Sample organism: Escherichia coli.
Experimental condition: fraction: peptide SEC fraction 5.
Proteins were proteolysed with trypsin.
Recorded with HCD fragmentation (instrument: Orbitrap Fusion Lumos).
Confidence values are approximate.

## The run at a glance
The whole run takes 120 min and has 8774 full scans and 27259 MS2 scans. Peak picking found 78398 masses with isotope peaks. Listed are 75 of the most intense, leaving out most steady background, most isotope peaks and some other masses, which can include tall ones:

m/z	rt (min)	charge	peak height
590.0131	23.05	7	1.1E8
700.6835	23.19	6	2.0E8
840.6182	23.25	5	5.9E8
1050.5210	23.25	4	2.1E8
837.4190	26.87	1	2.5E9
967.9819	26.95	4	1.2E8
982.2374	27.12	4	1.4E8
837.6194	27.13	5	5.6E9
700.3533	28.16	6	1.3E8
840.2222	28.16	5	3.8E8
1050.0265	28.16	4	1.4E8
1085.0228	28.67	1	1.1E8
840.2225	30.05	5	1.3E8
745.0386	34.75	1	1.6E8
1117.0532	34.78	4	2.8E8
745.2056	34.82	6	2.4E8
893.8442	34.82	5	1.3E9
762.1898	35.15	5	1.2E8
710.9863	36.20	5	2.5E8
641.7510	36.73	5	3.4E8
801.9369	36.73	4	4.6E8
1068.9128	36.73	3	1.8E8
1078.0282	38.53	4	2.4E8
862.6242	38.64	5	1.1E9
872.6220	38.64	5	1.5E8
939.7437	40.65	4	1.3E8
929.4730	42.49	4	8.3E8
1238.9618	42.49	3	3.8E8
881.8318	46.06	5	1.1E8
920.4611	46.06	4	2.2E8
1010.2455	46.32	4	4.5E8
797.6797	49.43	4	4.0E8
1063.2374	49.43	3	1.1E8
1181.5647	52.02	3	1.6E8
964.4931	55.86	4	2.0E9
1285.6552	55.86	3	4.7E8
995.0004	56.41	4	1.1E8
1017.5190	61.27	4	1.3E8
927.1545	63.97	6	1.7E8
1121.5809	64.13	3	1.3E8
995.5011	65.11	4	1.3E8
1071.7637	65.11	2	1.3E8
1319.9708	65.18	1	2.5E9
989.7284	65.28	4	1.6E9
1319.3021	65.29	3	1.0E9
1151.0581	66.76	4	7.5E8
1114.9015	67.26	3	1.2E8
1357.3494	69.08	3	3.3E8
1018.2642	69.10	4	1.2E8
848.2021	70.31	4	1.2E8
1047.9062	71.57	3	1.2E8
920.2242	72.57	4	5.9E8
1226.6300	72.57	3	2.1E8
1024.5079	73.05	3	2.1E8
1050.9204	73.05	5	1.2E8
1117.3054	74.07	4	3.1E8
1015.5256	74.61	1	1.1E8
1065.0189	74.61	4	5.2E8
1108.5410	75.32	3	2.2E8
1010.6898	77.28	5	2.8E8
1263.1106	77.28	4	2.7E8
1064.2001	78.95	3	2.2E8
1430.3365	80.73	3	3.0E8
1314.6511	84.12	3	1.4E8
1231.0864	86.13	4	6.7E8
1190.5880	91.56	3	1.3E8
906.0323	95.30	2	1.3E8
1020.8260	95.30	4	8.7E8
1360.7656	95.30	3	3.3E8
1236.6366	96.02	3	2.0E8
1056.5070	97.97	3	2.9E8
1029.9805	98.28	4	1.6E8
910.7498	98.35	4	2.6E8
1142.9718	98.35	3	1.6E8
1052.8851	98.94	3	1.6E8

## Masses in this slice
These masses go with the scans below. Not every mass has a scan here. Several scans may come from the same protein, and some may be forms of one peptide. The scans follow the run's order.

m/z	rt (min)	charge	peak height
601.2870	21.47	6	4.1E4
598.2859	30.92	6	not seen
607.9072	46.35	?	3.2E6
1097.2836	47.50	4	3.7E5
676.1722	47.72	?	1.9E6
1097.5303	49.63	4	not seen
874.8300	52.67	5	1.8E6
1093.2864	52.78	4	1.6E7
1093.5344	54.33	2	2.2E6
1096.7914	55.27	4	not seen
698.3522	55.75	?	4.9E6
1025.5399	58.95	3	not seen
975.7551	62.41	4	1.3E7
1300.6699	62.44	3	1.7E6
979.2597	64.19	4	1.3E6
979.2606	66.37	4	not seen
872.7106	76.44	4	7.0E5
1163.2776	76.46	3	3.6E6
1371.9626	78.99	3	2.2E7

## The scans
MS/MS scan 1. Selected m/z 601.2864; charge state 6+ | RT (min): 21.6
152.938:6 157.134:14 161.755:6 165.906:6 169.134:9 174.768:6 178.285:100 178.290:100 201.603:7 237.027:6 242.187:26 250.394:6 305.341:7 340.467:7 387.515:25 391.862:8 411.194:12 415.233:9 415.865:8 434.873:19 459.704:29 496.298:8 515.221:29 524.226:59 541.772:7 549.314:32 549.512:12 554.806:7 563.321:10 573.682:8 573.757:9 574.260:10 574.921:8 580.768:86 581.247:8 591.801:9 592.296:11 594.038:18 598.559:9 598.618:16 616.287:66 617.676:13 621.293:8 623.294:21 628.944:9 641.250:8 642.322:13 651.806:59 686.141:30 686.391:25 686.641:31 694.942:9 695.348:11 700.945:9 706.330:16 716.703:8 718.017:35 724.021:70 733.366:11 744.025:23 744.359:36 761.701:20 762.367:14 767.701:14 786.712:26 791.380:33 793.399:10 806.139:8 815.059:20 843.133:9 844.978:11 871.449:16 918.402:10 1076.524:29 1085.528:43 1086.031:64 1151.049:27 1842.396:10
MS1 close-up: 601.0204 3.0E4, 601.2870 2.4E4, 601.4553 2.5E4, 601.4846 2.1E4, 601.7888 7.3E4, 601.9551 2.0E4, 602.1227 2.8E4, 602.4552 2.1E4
Candidate sequences:
1) MHQFDKVEMVQIVRPEDSMAALEEM[+15.9949]TGHAEK (0.90)
From: Serine--tRNA ligase (serS, P0A8L3)
Assigned peaks:
642.322  y6
918.402  y8
459.704  y8²⁺
524.226  y9²⁺
580.768  y10²⁺
387.515  y10³⁺
616.287  y11²⁺
411.194  y11³⁺
651.806  y12²⁺
434.873  y12³⁺
706.330  y19³⁺
744.025  y20³⁺
786.712  y21³⁺
573.757  b9²⁺
623.294  b10²⁺
415.865  b10³⁺
793.399  b13²⁺
871.449  b14²⁺
1085.528  b18²⁺
724.021  b18³⁺
1151.049  b19²⁺
767.701  b19³⁺
791.380  b20³⁺
815.059  b21³⁺
515.221  y9-H2O²⁺
641.250  b5-H2O
1076.524  b18-H2O²⁺
574.260  b9²⁺ 13C
744.359  y20³⁺ 13C
1086.031  b18²⁺ 13C

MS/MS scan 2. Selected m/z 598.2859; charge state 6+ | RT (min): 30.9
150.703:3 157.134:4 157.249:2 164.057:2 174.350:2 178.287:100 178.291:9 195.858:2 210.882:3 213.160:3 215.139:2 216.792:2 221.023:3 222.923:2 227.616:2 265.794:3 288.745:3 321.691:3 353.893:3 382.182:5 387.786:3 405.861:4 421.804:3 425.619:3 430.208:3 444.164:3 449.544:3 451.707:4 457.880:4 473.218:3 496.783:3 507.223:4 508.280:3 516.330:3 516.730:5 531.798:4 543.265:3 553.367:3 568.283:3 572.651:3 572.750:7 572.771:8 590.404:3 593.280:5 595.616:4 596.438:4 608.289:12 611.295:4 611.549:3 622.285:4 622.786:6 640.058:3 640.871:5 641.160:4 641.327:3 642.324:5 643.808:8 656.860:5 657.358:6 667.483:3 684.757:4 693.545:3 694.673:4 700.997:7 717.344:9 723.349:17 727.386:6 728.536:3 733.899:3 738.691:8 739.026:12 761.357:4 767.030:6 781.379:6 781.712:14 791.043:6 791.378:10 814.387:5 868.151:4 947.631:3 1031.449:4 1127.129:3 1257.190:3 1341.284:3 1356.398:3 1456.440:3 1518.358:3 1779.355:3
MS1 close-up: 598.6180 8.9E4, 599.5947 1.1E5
Candidate sequences:
1) M[+15.9949]HQFDKVE[-18.0106]MVQIVRPEDSMAALEEMTGHAEK (0.15)
2) M[+15.9949]HQFD[-18.0106]KVEMVQIVRPEDSMAALEEMTGHAEK (0.15)
The peaks do not settle the modification site.
From: Serine--tRNA ligase (serS, P0A8L3), if the peptide is right
Assigned peaks, assuming the first:
642.324  y6
1031.449  y9
572.771  y10²⁺
382.182  y10³⁺
608.289  y11²⁺
405.861  y11³⁺
643.808  y12²⁺
473.218  y13³⁺
700.997  y19³⁺
738.691  y20³⁺
781.379  y21³⁺
572.750  b9²⁺
622.285  b10²⁺
457.880  b11³⁺
723.349  b18³⁺
767.030  b19³⁺
814.387  b21³⁺
622.786  b10²⁺ 13C
739.026  y20³⁺ 13C
781.712  y21³⁺ 13C

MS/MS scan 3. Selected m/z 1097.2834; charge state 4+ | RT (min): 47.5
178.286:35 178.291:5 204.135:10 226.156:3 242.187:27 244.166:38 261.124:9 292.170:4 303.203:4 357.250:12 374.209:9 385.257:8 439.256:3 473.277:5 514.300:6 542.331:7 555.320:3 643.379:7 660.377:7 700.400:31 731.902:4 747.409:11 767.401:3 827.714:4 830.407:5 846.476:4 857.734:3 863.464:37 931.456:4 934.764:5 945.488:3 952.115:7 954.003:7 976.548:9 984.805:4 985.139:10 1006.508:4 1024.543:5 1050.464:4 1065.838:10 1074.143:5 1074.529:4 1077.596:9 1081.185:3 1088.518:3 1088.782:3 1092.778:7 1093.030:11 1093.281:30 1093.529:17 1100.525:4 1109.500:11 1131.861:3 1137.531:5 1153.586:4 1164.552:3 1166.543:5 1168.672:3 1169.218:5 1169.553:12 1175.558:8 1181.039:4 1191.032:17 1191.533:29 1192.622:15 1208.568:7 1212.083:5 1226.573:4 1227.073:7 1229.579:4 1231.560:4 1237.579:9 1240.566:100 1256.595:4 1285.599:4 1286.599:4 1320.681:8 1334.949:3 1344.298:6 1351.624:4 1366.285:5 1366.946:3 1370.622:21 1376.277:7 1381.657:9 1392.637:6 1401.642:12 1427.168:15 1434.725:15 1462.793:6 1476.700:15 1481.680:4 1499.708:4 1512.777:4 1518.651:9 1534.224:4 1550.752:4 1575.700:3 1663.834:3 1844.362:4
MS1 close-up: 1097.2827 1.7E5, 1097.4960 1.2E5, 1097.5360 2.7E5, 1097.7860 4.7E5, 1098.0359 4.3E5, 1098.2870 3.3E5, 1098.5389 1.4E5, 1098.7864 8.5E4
Candidate sequences:
1) ALSQFM[+15.9949]LDLHTEQHGYSENYVPYLVNQDTLYGTGQLPK (0.90)
From: Serine--tRNA ligase (serS, P0A8L3)
Assigned peaks:
244.166  y2
357.250  y3
542.331  y5
643.379  y6
700.400  y7
863.464  y8
976.548  y9
1077.596  y10
1192.622  y11
1320.681  y12
1434.725  y13
767.401  y14²⁺
954.003  y17²⁺
1109.500  b19²⁺
1191.032  b20²⁺
1240.566  b21²⁺
1370.622  b23²⁺
1427.168  b24²⁺
1476.700  b25²⁺
984.805  b25³⁺
1137.531  b29³⁺
1229.579  b31³⁺
1381.657  b36³⁺
226.156  y2-H2O
945.488  y17-NH3²⁺
1256.595  b11-NH3
1231.560  b21-H2O²⁺
1092.778  precursor-H2O⁴⁺
1093.030  precursor-NH3⁴⁺
261.124  internal-PY
374.209  internal-PYL
473.277  internal-VPYL
985.139  b25³⁺ 13C
1093.281  precursor-NH3⁴⁺ 13C
1093.529  precursor-NH3⁴⁺ 13C2
1191.533  b20²⁺ 13C

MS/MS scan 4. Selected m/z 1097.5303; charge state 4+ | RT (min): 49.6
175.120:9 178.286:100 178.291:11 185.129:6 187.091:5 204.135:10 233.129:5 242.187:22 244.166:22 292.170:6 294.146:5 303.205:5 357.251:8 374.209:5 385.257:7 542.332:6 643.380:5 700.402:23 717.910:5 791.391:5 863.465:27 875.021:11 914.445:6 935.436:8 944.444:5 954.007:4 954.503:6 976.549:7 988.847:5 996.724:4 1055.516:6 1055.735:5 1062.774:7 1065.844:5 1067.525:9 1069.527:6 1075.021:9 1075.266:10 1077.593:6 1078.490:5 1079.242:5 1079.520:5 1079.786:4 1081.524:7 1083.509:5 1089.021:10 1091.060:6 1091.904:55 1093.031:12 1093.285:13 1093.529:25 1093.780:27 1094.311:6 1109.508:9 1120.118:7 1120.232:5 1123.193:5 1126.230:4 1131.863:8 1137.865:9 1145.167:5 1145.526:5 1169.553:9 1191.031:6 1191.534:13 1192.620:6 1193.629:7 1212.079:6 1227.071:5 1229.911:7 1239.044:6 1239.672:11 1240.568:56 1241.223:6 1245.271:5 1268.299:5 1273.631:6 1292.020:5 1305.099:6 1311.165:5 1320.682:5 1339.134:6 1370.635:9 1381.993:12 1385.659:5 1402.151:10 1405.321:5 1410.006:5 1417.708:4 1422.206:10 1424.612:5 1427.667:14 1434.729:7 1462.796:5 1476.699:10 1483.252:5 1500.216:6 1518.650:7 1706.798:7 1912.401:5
Candidate sequences:
1) ALSQFM[+15.9949]LDLHTEQHGYSENYVPYLVNQDTLYGTGQLPK at M+1 (0.50)
2) ALSQFM[+15.9949]LDLHTEQHGYSENYVPYLVN[+0.9840]QDTLYGTGQLPK (0.10)
3) ALSQFM[+15.9949]LDLHTEQHGYSEN[+0.9840]YVPYLVNQDTLYGTGQLPK (0.05)
From: Serine--tRNA ligase (serS, P0A8L3), if the peptide is right
Assigned peaks, assuming the first:
244.166  y2
357.251  y3
542.332  y5
643.380  y6
700.402  y7
863.465  y8
976.549  y9
1077.593  y10
1192.620  y11
1320.682  y12
1434.729  y13
954.007  y17²⁺
1079.520  y37⁴⁺
185.129  b2
1273.631  b11
944.444  b16²⁺
1109.508  b19²⁺
1191.031  b20²⁺
1240.568  b21²⁺
1370.635  b23²⁺
1476.699  b25²⁺
1417.708  y13-NH3
1706.798  b15-H2O
935.436  b16-H2O²⁺
1093.031  precursor-NH3⁴⁺
374.209  internal-PYL
954.503  y17²⁺ 13C
1093.285  precursor-NH3⁴⁺ 13C
1093.529  precursor-NH3⁴⁺ 13C2
1093.780  precursor-NH3⁴⁺ 13C3
1191.534  b20²⁺ 13C
1193.629  y11 13C

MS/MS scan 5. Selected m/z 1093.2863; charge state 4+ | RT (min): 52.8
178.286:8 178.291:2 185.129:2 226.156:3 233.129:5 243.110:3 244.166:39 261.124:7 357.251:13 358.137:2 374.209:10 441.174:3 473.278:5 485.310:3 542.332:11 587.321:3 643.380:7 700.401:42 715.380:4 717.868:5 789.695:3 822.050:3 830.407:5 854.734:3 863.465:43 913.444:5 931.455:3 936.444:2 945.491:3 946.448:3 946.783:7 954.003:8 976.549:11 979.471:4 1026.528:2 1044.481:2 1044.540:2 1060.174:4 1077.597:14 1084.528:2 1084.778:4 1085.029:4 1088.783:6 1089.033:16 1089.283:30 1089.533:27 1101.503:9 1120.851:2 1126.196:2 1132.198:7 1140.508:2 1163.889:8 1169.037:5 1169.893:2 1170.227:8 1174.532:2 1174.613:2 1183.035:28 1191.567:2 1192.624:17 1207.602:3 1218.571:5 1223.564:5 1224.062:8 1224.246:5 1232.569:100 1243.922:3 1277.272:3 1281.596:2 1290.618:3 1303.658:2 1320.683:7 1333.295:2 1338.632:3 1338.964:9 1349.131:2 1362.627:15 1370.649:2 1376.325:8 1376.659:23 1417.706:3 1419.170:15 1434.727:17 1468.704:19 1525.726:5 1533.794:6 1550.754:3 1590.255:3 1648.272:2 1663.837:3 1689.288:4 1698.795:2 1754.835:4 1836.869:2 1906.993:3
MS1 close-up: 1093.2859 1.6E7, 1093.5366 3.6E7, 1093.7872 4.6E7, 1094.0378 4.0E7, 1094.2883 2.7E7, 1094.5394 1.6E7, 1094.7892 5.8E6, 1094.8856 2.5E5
Compared with scan 3, this peptide measures about 15.99 Da lighter. Shared peaks include that scan's y7, y8, y9, y10, y11, y12, y13 and y17²⁺. Shifted by that mass, divided by the ion's charge: scan 3's b19²⁺ to 1101.503, b20²⁺ to 1183.035, b21²⁺ to 1232.569, b23²⁺ to 1362.627, b24²⁺ to 1419.170.
Candidate sequences:
1) ALSQFMLDLHTEQHGYSENYVPYLVNQDTLYGTGQLPK (0.99)
From: Serine--tRNA ligase (serS, P0A8L3)
Assigned peaks:
244.166  y2
357.251  y3
485.310  y4
542.332  y5
643.380  y6
700.401  y7
863.465  y8
976.549  y9
1077.597  y10
1192.624  y11
1320.683  y12
1434.727  y13
717.868  y13²⁺
1533.794  y14
1906.993  y17
954.003  y17²⁺
185.129  b2
936.444  b16²⁺
1044.481  b18²⁺
1101.503  b19²⁺
1183.035  b20²⁺
1232.569  b21²⁺
822.050  b21³⁺
1362.627  b23²⁺
1419.170  b24²⁺
946.448  b24³⁺
1468.704  b25²⁺
979.471  b25³⁺
1525.726  b26²⁺
1060.174  b27³⁺
1132.198  b29³⁺
1169.893  b30³⁺
1224.246  b31³⁺
1338.632  b35³⁺
1376.325  b36³⁺
226.156  y2-H2O
1174.613  y11-H2O
1303.658  y12-NH3
1417.706  y13-NH3
945.491  y17-NH3²⁺
1174.532  b20-NH3²⁺
1223.564  b21-H2O²⁺
1224.062  b21-NH3²⁺
1689.288  b29-NH3²⁺
1088.783  precursor-H2O⁴⁺
1089.033  precursor-NH3⁴⁺
233.129  internal-PY-CO
243.110  internal-NQ
261.124  internal-PY
358.137  internal-NQD
374.209  internal-PYL
473.278  internal-VPYL
587.321  internal-PYLVN
715.380  internal-PYLVNQ
946.783  b24³⁺ 13C
1089.283  precursor-NH3⁴⁺ 13C
1089.533  precursor-NH3⁴⁺ 13C2
1170.227  b30³⁺ 13C
1338.964  b35³⁺ 13C
1376.659  b36³⁺ 13C

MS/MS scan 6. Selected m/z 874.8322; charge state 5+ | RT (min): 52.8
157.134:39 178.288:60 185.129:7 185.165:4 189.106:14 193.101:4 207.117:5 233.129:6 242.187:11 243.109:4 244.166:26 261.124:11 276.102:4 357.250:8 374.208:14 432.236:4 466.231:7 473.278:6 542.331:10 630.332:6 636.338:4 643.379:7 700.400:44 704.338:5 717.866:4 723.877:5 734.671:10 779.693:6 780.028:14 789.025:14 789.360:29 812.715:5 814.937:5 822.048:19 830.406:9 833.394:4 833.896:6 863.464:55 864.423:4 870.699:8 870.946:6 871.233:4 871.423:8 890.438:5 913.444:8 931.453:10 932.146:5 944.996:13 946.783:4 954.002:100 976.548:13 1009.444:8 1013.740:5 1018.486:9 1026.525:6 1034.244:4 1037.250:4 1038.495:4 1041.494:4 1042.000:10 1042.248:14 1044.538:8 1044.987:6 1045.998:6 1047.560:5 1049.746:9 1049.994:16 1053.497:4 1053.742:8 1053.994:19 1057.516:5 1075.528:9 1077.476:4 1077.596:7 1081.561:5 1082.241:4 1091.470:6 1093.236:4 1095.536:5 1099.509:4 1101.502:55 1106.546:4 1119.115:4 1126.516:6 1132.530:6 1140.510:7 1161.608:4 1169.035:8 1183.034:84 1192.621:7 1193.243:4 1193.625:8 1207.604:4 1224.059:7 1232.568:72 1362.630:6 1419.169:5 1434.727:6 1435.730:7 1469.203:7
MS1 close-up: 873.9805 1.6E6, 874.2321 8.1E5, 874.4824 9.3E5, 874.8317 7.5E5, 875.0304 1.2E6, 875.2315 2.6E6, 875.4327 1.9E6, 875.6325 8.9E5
Same neutral mass as scan 5, at another charge and at about the same time. The peaks in common include that scan's y7, y8, y9, y10, y11, y13, y13²⁺ and y17²⁺.
Candidate sequences:
1) ALSQFMLDLHTEQHGYSENYVPYLVNQDTLYGTGQLPK (0.90)
From: Serine--tRNA ligase (serS, P0A8L3)
Assigned peaks:
244.166  y2
357.250  y3
542.331  y5
643.379  y6
700.400  y7
863.464  y8
432.236  y8²⁺
976.548  y9
1077.596  y10
1192.621  y11
1434.727  y13
717.866  y13²⁺
954.002  y17²⁺
1038.495  y27³⁺
185.129  b2
1101.502  b19²⁺
734.671  b19³⁺
1183.034  b20²⁺
789.025  b20³⁺
1232.568  b21²⁺
822.048  b21³⁺
1362.630  b23²⁺
1419.169  b24²⁺
814.937  y15-H2O²⁺
944.996  y17-H2O²⁺
1224.059  b21-NH3²⁺
157.134  a2
871.233  precursor-H2O⁵⁺
871.423  precursor-NH3⁵⁺
233.129  internal-PY-CO
243.109  internal-NQ
261.124  internal-PY
374.208  internal-PYL
473.278  internal-VPYL
789.360  b20³⁺ 13C
1193.625  y11 13C
1435.730  y13 13C

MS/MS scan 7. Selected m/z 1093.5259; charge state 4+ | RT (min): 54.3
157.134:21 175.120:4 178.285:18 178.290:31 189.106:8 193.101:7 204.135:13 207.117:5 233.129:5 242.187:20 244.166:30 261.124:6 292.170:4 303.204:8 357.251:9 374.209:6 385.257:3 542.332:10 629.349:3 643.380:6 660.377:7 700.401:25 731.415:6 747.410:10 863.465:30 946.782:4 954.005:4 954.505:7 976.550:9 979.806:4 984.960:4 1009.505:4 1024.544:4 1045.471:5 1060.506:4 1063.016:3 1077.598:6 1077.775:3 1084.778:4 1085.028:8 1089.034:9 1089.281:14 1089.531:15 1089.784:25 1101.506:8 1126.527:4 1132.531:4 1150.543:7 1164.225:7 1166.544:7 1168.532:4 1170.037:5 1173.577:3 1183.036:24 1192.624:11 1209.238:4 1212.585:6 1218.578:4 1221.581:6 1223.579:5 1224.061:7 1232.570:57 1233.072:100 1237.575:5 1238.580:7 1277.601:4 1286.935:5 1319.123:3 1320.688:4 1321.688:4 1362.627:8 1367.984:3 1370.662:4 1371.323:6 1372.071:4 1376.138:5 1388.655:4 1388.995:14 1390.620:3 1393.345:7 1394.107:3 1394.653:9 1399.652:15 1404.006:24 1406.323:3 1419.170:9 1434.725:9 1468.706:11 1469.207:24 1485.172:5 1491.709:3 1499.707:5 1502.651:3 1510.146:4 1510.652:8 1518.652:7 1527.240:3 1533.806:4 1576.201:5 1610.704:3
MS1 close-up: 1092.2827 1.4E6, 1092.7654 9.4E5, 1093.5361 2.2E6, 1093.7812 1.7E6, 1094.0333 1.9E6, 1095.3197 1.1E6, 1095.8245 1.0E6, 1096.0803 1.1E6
Candidate sequences:
1) ALSQFMLDLHTEQHGYSENYVPYLVNQDTLYGTGQLPK at M+1 (0.85)
From: Serine--tRNA ligase (serS, P0A8L3)
Assigned peaks:
244.166  y2
357.251  y3
542.332  y5
643.380  y6
700.401  y7
863.465  y8
976.550  y9
1077.598  y10
1192.624  y11
1320.688  y12
1434.725  y13
1533.806  y14
954.005  y17²⁺
1101.506  b19²⁺
1183.036  b20²⁺
1232.570  b21²⁺
1362.627  b23²⁺
1419.170  b24²⁺
1468.706  b25²⁺
1224.061  b21-NH3²⁺
157.134  a2
1089.034  precursor-NH3⁴⁺
374.209  internal-PYL
954.505  y17²⁺ 13C
1089.281  precursor-NH3⁴⁺ 13C
1089.531  precursor-NH3⁴⁺ 13C2
1089.784  precursor-NH3⁴⁺ 13C3
1233.072  b21²⁺ 13C
1321.688  y12 13C
1469.207  b25²⁺ 13C

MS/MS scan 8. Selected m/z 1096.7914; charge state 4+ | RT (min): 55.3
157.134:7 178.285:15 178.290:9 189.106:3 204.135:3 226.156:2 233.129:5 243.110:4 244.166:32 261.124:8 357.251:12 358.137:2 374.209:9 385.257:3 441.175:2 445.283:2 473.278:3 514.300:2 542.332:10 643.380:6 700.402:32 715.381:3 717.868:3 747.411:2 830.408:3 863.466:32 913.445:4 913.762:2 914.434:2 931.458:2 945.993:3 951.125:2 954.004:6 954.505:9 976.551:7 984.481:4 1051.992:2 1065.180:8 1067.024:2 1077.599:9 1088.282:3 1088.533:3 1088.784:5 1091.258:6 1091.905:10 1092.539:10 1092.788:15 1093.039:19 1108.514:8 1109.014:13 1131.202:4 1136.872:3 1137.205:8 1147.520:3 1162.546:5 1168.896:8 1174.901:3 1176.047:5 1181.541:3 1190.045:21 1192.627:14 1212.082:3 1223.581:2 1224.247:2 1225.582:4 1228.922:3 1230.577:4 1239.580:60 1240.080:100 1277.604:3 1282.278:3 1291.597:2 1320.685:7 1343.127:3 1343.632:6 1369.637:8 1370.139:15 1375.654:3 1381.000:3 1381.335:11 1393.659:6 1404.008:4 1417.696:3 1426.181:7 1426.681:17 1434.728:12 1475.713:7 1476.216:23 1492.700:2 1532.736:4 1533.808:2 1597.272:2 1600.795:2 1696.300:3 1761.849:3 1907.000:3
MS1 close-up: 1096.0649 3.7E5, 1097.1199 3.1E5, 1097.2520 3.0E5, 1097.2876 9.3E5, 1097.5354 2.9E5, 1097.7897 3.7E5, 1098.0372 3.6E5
Candidate sequences:
1) ALSQFMLDLHTEQHGYSE[+14.0157]NYVPYLVNQDTLYGTGQLPK (0.15)
2) ALSQFMLDLHTE[+14.0157]QHGYSENYVPYLVNQDTLYGTGQLPK (0.15)
3) ALSQFMLD[+14.0157]LHTEQHGYSENYVPYLVNQDTLYGTGQLPK (0.05)
The peaks do not settle the modification site.
From: Serine--tRNA ligase (serS, P0A8L3), if the peptide is right
Assigned peaks, assuming the first:
244.166  y2
357.251  y3
542.332  y5
643.380  y6
700.402  y7
863.466  y8
976.551  y9
1077.599  y10
1192.627  y11
1320.685  y12
1434.728  y13
717.868  y13²⁺
1533.808  y14
1907.000  y17
954.004  y17²⁺
1108.514  b19²⁺
1190.045  b20²⁺
1239.580  b21²⁺
1369.637  b23²⁺
1426.181  b24²⁺
951.125  b24³⁺
1475.713  b25²⁺
1532.736  b26²⁺
1136.872  b29³⁺
1228.922  b31³⁺
1381.000  b36³⁺
226.156  y2-H2O
1417.696  y13-NH3
1181.541  b20-NH3²⁺
1230.577  b21-H2O²⁺
1696.300  b29-NH3²⁺
157.134  a2
1092.539  precursor-NH3⁴⁺
233.129  internal-PY-CO
243.110  internal-NQ
261.124  internal-PY
358.137  internal-NQD
374.209  internal-PYL
473.278  internal-VPYL
715.381  internal-PYLVNQ
954.505  y17²⁺ 13C
1092.788  precursor-NH3⁴⁺ 13C
1093.039  precursor-NH3⁴⁺ 13C2
1109.014  b19²⁺ 13C
1137.205  b29³⁺ 13C
1240.080  b21²⁺ 13C
1370.139  b23²⁺ 13C
1381.335  b36³⁺ 13C
1426.681  b24²⁺ 13C
1476.216  b25²⁺ 13C

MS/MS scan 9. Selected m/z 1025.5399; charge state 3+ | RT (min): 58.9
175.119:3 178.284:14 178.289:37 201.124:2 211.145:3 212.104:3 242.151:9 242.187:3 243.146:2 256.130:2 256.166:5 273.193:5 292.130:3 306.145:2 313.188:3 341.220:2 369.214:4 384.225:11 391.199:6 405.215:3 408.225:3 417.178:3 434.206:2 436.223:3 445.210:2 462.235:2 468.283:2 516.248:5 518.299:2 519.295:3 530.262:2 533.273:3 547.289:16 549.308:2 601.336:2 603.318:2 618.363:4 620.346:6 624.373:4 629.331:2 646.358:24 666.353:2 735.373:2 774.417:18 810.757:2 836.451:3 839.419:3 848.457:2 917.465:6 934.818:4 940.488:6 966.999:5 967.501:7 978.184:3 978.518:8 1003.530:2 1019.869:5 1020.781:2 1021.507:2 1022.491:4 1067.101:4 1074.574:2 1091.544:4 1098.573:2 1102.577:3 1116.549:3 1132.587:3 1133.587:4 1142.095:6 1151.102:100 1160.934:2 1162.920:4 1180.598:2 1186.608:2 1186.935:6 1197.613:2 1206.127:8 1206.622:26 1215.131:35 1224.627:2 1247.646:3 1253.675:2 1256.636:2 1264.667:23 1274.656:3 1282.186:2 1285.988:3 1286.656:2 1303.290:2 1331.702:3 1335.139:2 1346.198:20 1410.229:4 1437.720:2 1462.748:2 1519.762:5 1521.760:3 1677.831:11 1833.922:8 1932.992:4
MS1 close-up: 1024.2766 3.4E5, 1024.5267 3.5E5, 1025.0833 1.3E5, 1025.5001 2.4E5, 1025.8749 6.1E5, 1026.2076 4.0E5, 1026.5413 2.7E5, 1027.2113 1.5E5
Candidate sequences:
1) AALQYVQPGTIVGVGTGSTAAHFIDALGTMK (0.99)
From: Ribose-5-phosphate isomerase A (rpiA, P0A7Z2)
Assigned peaks:
436.223  y4
549.308  y5
620.346  y6
735.373  y7
848.457  y8
1132.587  y10
1274.656  y12
1462.748  y14
1519.762  y15
1677.831  y17
839.419  y17²⁺
1833.922  y19
917.465  y19²⁺
1932.992  y20
966.999  y20²⁺
1102.577  y23²⁺
1151.102  y24²⁺
1215.131  y25²⁺
1264.667  y26²⁺
1346.198  y27²⁺
1410.229  y28²⁺
940.488  y28³⁺
978.184  y29³⁺
256.166  b3
384.225  b4
547.289  b5
646.358  b6
774.417  b7
603.318  y6-NH3
1142.095  y24-H2O²⁺
1206.127  y25-H2O²⁺
1206.622  y25-NH3²⁺
530.262  b5-NH3
629.331  b6-NH3
519.295  a5
618.363  a6
1019.869  precursor-NH3³⁺
242.151  internal-LQ
256.130  internal-PGT
292.130  internal-QY
313.188  internal-ALQ
369.214  internal-PGTI
391.199  internal-QYV
405.215  internal-LQY
468.283  internal-PGTIV
967.501  y20²⁺ 13C
978.518  y29³⁺ 13C

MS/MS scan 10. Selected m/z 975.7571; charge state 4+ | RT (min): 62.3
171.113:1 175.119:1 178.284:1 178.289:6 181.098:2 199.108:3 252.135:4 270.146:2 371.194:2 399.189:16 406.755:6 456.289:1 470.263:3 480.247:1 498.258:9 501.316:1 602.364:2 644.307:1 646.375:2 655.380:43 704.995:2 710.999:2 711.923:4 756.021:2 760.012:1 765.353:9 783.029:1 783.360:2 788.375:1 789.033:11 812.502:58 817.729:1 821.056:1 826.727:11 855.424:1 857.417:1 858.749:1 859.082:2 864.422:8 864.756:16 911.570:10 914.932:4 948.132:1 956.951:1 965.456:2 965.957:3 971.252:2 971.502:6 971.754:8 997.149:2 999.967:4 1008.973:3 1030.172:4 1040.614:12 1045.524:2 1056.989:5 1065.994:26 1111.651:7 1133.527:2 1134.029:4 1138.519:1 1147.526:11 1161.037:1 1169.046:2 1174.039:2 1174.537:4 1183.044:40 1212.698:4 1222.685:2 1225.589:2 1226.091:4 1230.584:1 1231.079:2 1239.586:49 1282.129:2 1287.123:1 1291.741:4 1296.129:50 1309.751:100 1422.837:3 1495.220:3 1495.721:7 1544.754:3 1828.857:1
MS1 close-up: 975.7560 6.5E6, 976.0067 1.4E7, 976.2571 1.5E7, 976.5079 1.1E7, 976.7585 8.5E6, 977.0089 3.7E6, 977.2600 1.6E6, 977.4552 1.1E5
Candidate sequences:
1) FAGDLFHTRPLEEEADTSNYALIPTAEVPLTNLVR (0.99)
From: Serine--tRNA ligase (serS, P0A8L3)
Assigned peaks:
175.119  y1
501.316  y4
602.364  y5
812.502  y7
406.755  y7²⁺
911.570  y8
456.289  y8²⁺
1040.614  y9
1111.651  y10
1212.698  y11
1309.751  y12
655.380  y12²⁺
1422.837  y13
711.923  y13²⁺
788.375  b7
1045.524  b9
857.417  b15²⁺
1828.857  b16
914.932  b16²⁺
965.456  b17²⁺
1008.973  b18²⁺
1065.994  b19²⁺
710.999  b19³⁺
1147.526  b20²⁺
765.353  b20³⁺
1183.044  b21²⁺
789.033  b21³⁺
1239.586  b22²⁺
826.727  b22³⁺
1296.129  b23²⁺
864.422  b23³⁺
1495.220  b27²⁺
997.149  b27³⁺
1544.754  b28²⁺
1030.172  b28³⁺
1291.741  y12-H2O
646.375  y12-H2O²⁺
956.951  b17-NH3²⁺
999.967  b18-H2O²⁺
1056.989  b19-H2O²⁺
1138.519  b20-H2O²⁺
1174.039  b21-H2O²⁺
1174.537  b21-NH3²⁺
1230.584  b22-H2O²⁺
1231.079  b22-NH3²⁺
1287.123  b23-H2O²⁺
971.252  precursor-H2O⁴⁺
971.502  precursor-NH3⁴⁺
171.113  internal-PT-CO
181.098  internal-PT-H2O
199.108  internal-PT
252.135  internal-PTA-H2O
270.146  internal-PTA
399.189  internal-PTAE
498.258  internal-PTAEV
864.756  b23³⁺ 13C
965.957  b17²⁺ 13C
971.754  precursor-NH3⁴⁺ 13C
1495.721  b27²⁺ 13C

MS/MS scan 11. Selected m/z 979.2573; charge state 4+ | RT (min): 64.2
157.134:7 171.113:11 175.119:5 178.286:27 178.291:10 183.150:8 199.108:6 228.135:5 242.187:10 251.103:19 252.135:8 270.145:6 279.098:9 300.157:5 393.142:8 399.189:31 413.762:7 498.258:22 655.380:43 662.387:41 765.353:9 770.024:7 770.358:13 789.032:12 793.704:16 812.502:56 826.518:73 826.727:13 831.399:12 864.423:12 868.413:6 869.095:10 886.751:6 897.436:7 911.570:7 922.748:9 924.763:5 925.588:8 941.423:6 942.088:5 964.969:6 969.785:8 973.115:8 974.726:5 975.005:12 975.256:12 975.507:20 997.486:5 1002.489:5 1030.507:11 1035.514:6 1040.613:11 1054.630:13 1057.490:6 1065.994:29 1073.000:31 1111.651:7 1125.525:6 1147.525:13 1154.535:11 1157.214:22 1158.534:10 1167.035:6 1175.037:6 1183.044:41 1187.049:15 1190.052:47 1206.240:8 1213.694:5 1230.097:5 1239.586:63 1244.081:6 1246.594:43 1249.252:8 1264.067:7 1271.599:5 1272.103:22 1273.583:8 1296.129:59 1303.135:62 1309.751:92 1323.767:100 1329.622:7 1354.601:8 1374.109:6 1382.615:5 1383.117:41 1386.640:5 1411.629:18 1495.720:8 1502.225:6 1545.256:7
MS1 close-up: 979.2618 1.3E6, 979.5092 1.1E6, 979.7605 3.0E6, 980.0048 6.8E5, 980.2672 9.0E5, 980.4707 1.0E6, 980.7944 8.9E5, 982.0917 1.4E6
Candidate sequences: no peptide assigned

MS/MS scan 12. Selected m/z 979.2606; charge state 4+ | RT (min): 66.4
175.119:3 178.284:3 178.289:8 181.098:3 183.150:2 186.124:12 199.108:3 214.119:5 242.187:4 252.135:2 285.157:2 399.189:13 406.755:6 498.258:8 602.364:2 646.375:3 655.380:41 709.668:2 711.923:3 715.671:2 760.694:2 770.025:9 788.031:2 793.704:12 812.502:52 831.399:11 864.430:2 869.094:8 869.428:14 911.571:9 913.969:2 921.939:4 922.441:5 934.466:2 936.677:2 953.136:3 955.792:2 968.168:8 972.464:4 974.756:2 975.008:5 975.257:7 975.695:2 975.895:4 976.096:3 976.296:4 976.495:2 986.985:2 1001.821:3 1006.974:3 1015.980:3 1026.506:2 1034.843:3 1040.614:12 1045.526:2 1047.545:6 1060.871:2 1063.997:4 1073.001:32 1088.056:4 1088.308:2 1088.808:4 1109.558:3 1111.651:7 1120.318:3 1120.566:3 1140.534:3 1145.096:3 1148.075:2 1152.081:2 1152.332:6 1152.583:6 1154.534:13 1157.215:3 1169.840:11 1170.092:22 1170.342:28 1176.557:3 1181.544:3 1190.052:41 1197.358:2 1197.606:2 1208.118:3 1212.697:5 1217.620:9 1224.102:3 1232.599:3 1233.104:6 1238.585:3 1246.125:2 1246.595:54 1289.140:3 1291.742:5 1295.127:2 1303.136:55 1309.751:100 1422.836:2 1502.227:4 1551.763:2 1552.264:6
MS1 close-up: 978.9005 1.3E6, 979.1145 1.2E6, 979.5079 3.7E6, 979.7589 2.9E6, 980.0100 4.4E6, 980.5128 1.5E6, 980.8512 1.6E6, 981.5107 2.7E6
Candidate sequences:
1) FAGDLFHTRPLE[+14.0157]EEADTSNYALIPTAEVPLTNLVR (0.25)
2) FAGDLFHTRPLEEE[+14.0157]ADTSNYALIPTAEVPLTNLVR (0.25)
3) FAGDLFHTRPLEE[+14.0157]EADTSNYALIPTAEVPLTNLVR (0.25)
The peaks do not settle the modification site.
From: Serine--tRNA ligase (serS, P0A8L3), if the peptide is right
Assigned peaks, assuming the first:
175.119  y1
602.364  y5
812.502  y7
406.755  y7²⁺
911.571  y8
1040.614  y9
1111.651  y10
1212.697  y11
1309.751  y12
655.380  y12²⁺
1422.836  y13
711.923  y13²⁺
1045.526  b9
864.430  b15²⁺
921.939  b16²⁺
972.464  b17²⁺
1015.980  b18²⁺
1073.001  b19²⁺
715.671  b19³⁺
1154.534  b20²⁺
770.025  b20³⁺
1190.052  b21²⁺
793.704  b21³⁺
1246.595  b22²⁺
831.399  b22³⁺
1303.136  b23²⁺
869.094  b23³⁺
1502.227  b27²⁺
1001.821  b27³⁺
1551.763  b28²⁺
1034.843  b28³⁺
1291.742  y12-H2O
646.375  y12-H2O²⁺
1006.974  b18-H2O²⁺
1063.997  b19-H2O²⁺
1181.544  b21-NH3²⁺
974.756  precursor-H2O⁴⁺
975.008  precursor-NH3⁴⁺
181.098  internal-PT-H2O
199.108  internal-PT
399.189  internal-PTAE
498.258  internal-PTAEV
869.428  b23³⁺ 13C
922.441  b16²⁺ 13C
975.257  precursor-NH3⁴⁺ 13C
1552.264  b28²⁺ 13C

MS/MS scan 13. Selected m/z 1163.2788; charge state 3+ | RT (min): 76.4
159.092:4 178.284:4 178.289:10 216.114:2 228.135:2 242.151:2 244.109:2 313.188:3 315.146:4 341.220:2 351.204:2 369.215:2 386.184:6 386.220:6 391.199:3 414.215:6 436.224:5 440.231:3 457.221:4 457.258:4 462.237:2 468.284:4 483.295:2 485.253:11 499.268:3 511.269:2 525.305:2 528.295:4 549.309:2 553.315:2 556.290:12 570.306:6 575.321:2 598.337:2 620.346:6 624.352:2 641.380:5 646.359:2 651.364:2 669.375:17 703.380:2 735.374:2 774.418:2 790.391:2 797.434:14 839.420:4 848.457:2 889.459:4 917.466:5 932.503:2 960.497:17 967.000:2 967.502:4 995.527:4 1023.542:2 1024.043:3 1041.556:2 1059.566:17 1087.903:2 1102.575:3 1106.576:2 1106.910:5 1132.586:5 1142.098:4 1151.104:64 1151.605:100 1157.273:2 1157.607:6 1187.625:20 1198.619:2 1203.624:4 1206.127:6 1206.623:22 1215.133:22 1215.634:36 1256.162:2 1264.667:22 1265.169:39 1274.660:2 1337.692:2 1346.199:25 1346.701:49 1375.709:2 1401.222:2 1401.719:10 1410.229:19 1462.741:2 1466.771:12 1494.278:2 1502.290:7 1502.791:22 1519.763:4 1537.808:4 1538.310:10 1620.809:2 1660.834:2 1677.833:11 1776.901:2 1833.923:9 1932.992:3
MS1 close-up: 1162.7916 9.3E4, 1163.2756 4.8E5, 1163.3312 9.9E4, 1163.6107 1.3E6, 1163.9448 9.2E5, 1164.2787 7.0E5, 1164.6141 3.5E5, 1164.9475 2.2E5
Against scan 9, the neutral mass is about 413.22 Da heavier. The peaks in common include that scan's y20, y20²⁺, y23²⁺, y24²⁺, y25²⁺, y26²⁺, y27²⁺ and y28²⁺. Moved by the same mass: scan 9's b3 to 669.375 (b7 here), b4 to 797.434 (b8 here), b5 to 960.497 (b9 here), b6 to 1059.566 (b10 here), b7 to 1187.625 (b11 here).
Candidate sequences:
1) AVGWAALQYVQPGTIVGVGTGSTAAHFIDALGTMK (0.99)
From: Ribose-5-phosphate isomerase A (rpiA, P0A7Z2)
Assigned peaks:
436.224  y4
549.309  y5
620.346  y6
735.374  y7
848.457  y8
995.527  y9
1132.586  y10
1203.624  y11
1274.660  y12
1375.709  y13
1462.741  y14
1519.763  y15
1620.809  y16
1677.833  y17
839.420  y17²⁺
1776.901  y18
1833.923  y19
917.466  y19²⁺
1932.992  y20
967.000  y20²⁺
1023.542  y21²⁺
1102.575  y23²⁺
1151.104  y24²⁺
1215.133  y25²⁺
1264.667  y26²⁺
1346.199  y27²⁺
1410.229  y28²⁺
1466.771  y29²⁺
1502.290  y30²⁺
1537.808  y31²⁺
1106.576  y33³⁺
228.135  b3
414.215  b4
485.253  b5
556.290  b6
669.375  b7
797.434  b8
960.497  b9
1059.566  b10
1187.625  b11
1142.098  y24-H2O²⁺
1206.127  y25-H2O²⁺
1206.623  y25-NH3²⁺
1256.162  y26-NH3²⁺
1337.692  y27-NH3²⁺
1401.222  y28-H2O²⁺
1401.719  y28-NH3²⁺
651.364  b7-H2O
1041.556  b10-H2O
386.220  a4
457.258  a5
528.295  a6
641.380  a7
932.503  a9
1157.273  precursor-H2O³⁺
1157.607  precursor-NH3³⁺
216.114  internal-GW-CO
242.151  internal-LQ
244.109  internal-GW
313.188  internal-ALQ
315.146  internal-GWA
369.215  internal-PGTI
386.184  internal-GWAA
391.199  internal-QYV
468.284  internal-PGTIV
525.305  internal-PGTIVG
159.092  Imm-W
967.502  y20²⁺ 13C
1024.043  y21²⁺ 13C
1106.910  y33³⁺ 13C
1151.605  y24²⁺ 13C
1215.634  y25²⁺ 13C
1265.169  y26²⁺ 13C
1346.701  y27²⁺ 13C
1502.791  y30²⁺ 13C
1538.310  y31²⁺ 13C

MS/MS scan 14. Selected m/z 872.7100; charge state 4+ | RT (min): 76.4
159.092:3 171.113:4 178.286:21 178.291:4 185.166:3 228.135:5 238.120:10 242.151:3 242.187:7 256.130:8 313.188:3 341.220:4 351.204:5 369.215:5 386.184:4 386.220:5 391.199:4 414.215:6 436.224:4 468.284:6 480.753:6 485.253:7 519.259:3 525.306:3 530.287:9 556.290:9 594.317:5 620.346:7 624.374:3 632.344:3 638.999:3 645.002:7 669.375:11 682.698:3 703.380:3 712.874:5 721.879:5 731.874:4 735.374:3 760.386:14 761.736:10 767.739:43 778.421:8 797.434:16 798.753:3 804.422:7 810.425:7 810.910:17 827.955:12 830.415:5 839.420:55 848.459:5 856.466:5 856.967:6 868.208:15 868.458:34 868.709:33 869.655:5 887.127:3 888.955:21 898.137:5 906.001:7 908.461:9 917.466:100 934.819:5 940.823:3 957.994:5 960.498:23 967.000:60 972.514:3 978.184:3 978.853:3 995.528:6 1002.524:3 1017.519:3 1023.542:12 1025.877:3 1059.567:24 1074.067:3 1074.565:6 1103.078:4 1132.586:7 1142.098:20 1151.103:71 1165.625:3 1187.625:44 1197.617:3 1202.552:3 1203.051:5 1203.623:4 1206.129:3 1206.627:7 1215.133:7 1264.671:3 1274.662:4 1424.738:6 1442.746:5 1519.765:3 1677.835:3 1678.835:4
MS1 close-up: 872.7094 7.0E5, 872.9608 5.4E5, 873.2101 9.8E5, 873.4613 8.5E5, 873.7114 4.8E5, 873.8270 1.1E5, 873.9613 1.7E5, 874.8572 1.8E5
Same neutral mass as scan 13, at another charge and at about the same time. Recurring here: that scan's y17, y17²⁺, y19²⁺, y20²⁺, y21²⁺, y24²⁺, y25²⁺ and y26²⁺.
Candidate sequences:
1) AVGWAALQYVQPGTIVGVGTGSTAAHFIDALGTMK (0.99)
From: Ribose-5-phosphate isomerase A (rpiA, P0A7Z2)
Assigned peaks:
436.224  y4
620.346  y6
735.374  y7
848.459  y8
995.528  y9
1132.586  y10
1203.623  y11
1274.662  y12
731.874  y14²⁺
1519.765  y15
760.386  y15²⁺
810.910  y16²⁺
1677.835  y17
839.420  y17²⁺
888.955  y18²⁺
917.466  y19²⁺
967.000  y20²⁺
645.002  y20³⁺
1023.542  y21²⁺
682.698  y21³⁺
1074.067  y22²⁺
1151.103  y24²⁺
767.739  y24³⁺
1215.133  y25²⁺
810.425  y25³⁺
1264.671  y26²⁺
978.184  y29³⁺
171.113  b2
228.135  b3
414.215  b4
485.253  b5
556.290  b6
669.375  b7
797.434  b8
960.498  b9
1059.567  b10
1187.625  b11
1442.746  b14
830.415  y17-H2O²⁺
908.461  y19-H2O²⁺
957.994  y20-H2O²⁺
1142.098  y24-H2O²⁺
1206.129  y25-H2O²⁺
1206.627  y25-NH3²⁺
1424.738  b14-H2O
386.220  a4
868.208  precursor-H2O⁴⁺
868.458  precursor-NH3⁴⁺
238.120  internal-PGT-H2O
242.151  internal-LQ
256.130  internal-PGT
313.188  internal-ALQ
369.215  internal-PGTI
386.184  internal-GWAA
391.199  internal-QYV
468.284  internal-PGTIV
519.259  internal-QYVQ
525.306  internal-PGTIVG
159.092  Imm-W
868.709  precursor-NH3⁴⁺ 13C
1074.565  y22²⁺ 13C
1678.835  y17 13C

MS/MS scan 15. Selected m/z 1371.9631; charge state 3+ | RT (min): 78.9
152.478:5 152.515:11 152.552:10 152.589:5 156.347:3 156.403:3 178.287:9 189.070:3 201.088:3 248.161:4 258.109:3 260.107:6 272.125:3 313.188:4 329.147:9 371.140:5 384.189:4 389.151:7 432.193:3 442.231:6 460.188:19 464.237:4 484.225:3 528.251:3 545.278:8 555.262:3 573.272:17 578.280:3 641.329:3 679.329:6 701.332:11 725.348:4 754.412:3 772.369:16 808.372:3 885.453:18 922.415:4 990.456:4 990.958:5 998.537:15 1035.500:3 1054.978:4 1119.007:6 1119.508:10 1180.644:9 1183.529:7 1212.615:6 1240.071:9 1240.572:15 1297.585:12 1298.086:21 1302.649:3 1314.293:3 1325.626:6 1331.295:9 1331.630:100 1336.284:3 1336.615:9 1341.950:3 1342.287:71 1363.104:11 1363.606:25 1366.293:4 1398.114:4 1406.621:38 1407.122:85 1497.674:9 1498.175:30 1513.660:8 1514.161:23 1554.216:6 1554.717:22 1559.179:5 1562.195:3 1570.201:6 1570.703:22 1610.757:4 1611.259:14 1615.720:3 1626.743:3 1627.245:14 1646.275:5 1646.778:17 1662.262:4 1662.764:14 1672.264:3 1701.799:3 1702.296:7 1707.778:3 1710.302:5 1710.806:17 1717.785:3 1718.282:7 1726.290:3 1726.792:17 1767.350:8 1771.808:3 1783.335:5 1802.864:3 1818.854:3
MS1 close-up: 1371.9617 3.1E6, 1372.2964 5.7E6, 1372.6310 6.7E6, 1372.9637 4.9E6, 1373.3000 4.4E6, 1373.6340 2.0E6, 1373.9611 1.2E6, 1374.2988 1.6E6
Candidate sequences:
1) TTVNGMPALRETDTFVTFMESSWYYARYTC[+57.0215]PQYK (0.40)
2) FSHSGELFHFSEGEFGHGYAIC[+57.0215]LSC[+57.0215]GRAESQTQPQR (0.10)
Assigned peaks, assuming the first:
1240.572  y19²⁺
701.332  b7
772.369  b8
885.453  b9
1710.302  b29²⁺
1331.630  y10-H2O
1662.764  y26-H2O²⁺
1366.293  precursor-NH3³⁺
1710.806  b29²⁺ 13C

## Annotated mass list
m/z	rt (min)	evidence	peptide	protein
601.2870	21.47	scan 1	MHQFDKVEMVQIVRPEDSMAALEEM[+15.9949]TGHAEK	serS
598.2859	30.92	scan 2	M[+15.9949]HQFDKVE[-18.0106]MVQIVRPEDSMAALEEMTGHAEK (only a guess)	serS, if the peptide is right
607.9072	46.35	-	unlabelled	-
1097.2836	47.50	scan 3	ALSQFM[+15.9949]LDLHTEQHGYSENYVPYLVNQDTLYGTGQLPK	serS
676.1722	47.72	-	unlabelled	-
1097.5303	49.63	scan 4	ALSQFM[+15.9949]LDLHTEQHGYSENYVPYLVNQDTLYGTGQLPK at M+1 (uncertain)	serS, if the peptide is right
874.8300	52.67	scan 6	ALSQFMLDLHTEQHGYSENYVPYLVNQDTLYGTGQLPK	serS
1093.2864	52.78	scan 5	ALSQFMLDLHTEQHGYSENYVPYLVNQDTLYGTGQLPK	serS
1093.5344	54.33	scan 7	ALSQFMLDLHTEQHGYSENYVPYLVNQDTLYGTGQLPK at M+1	serS
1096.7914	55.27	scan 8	ALSQFMLDLHTEQHGYSE[+14.0157]NYVPYLVNQDTLYGTGQLPK (only a guess)	serS, if the peptide is right
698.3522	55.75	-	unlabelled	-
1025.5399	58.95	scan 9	AALQYVQPGTIVGVGTGSTAAHFIDALGTMK	rpiA
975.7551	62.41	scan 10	FAGDLFHTRPLEEEADTSNYALIPTAEVPLTNLVR	serS
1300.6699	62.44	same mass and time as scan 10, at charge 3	FAGDLFHTRPLEEEADTSNYALIPTAEVPLTNLVR	serS
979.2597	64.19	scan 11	unlabelled	-
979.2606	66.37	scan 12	FAGDLFHTRPLE[+14.0157]EEADTSNYALIPTAEVPLTNLVR (only a guess)	serS, if the peptide is right
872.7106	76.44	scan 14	AVGWAALQYVQPGTIVGVGTGSTAAHFIDALGTMK	rpiA
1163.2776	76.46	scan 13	AVGWAALQYVQPGTIVGVGTGSTAAHFIDALGTMK	rpiA
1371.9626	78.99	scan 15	TTVNGMPALRETDTFVTFMESSWYYARYTC[+57.0215]PQYK (only a guess)	-

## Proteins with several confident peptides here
- Scans 1, 3, 5, 6, 7 and 10: 3 peptides of Serine--tRNA ligase (serS, P0A8L3). These scans cover residues 175-247 and 284-314 of its 430 residues. Scans 2, 4, 8 and 12 may belong here too.
- Scans 9, 13 and 14: 2 peptides of Ribose-5-phosphate isomerase A (rpiA, P0A7Z2). These scans cover residues 9-43 of its 219 residues.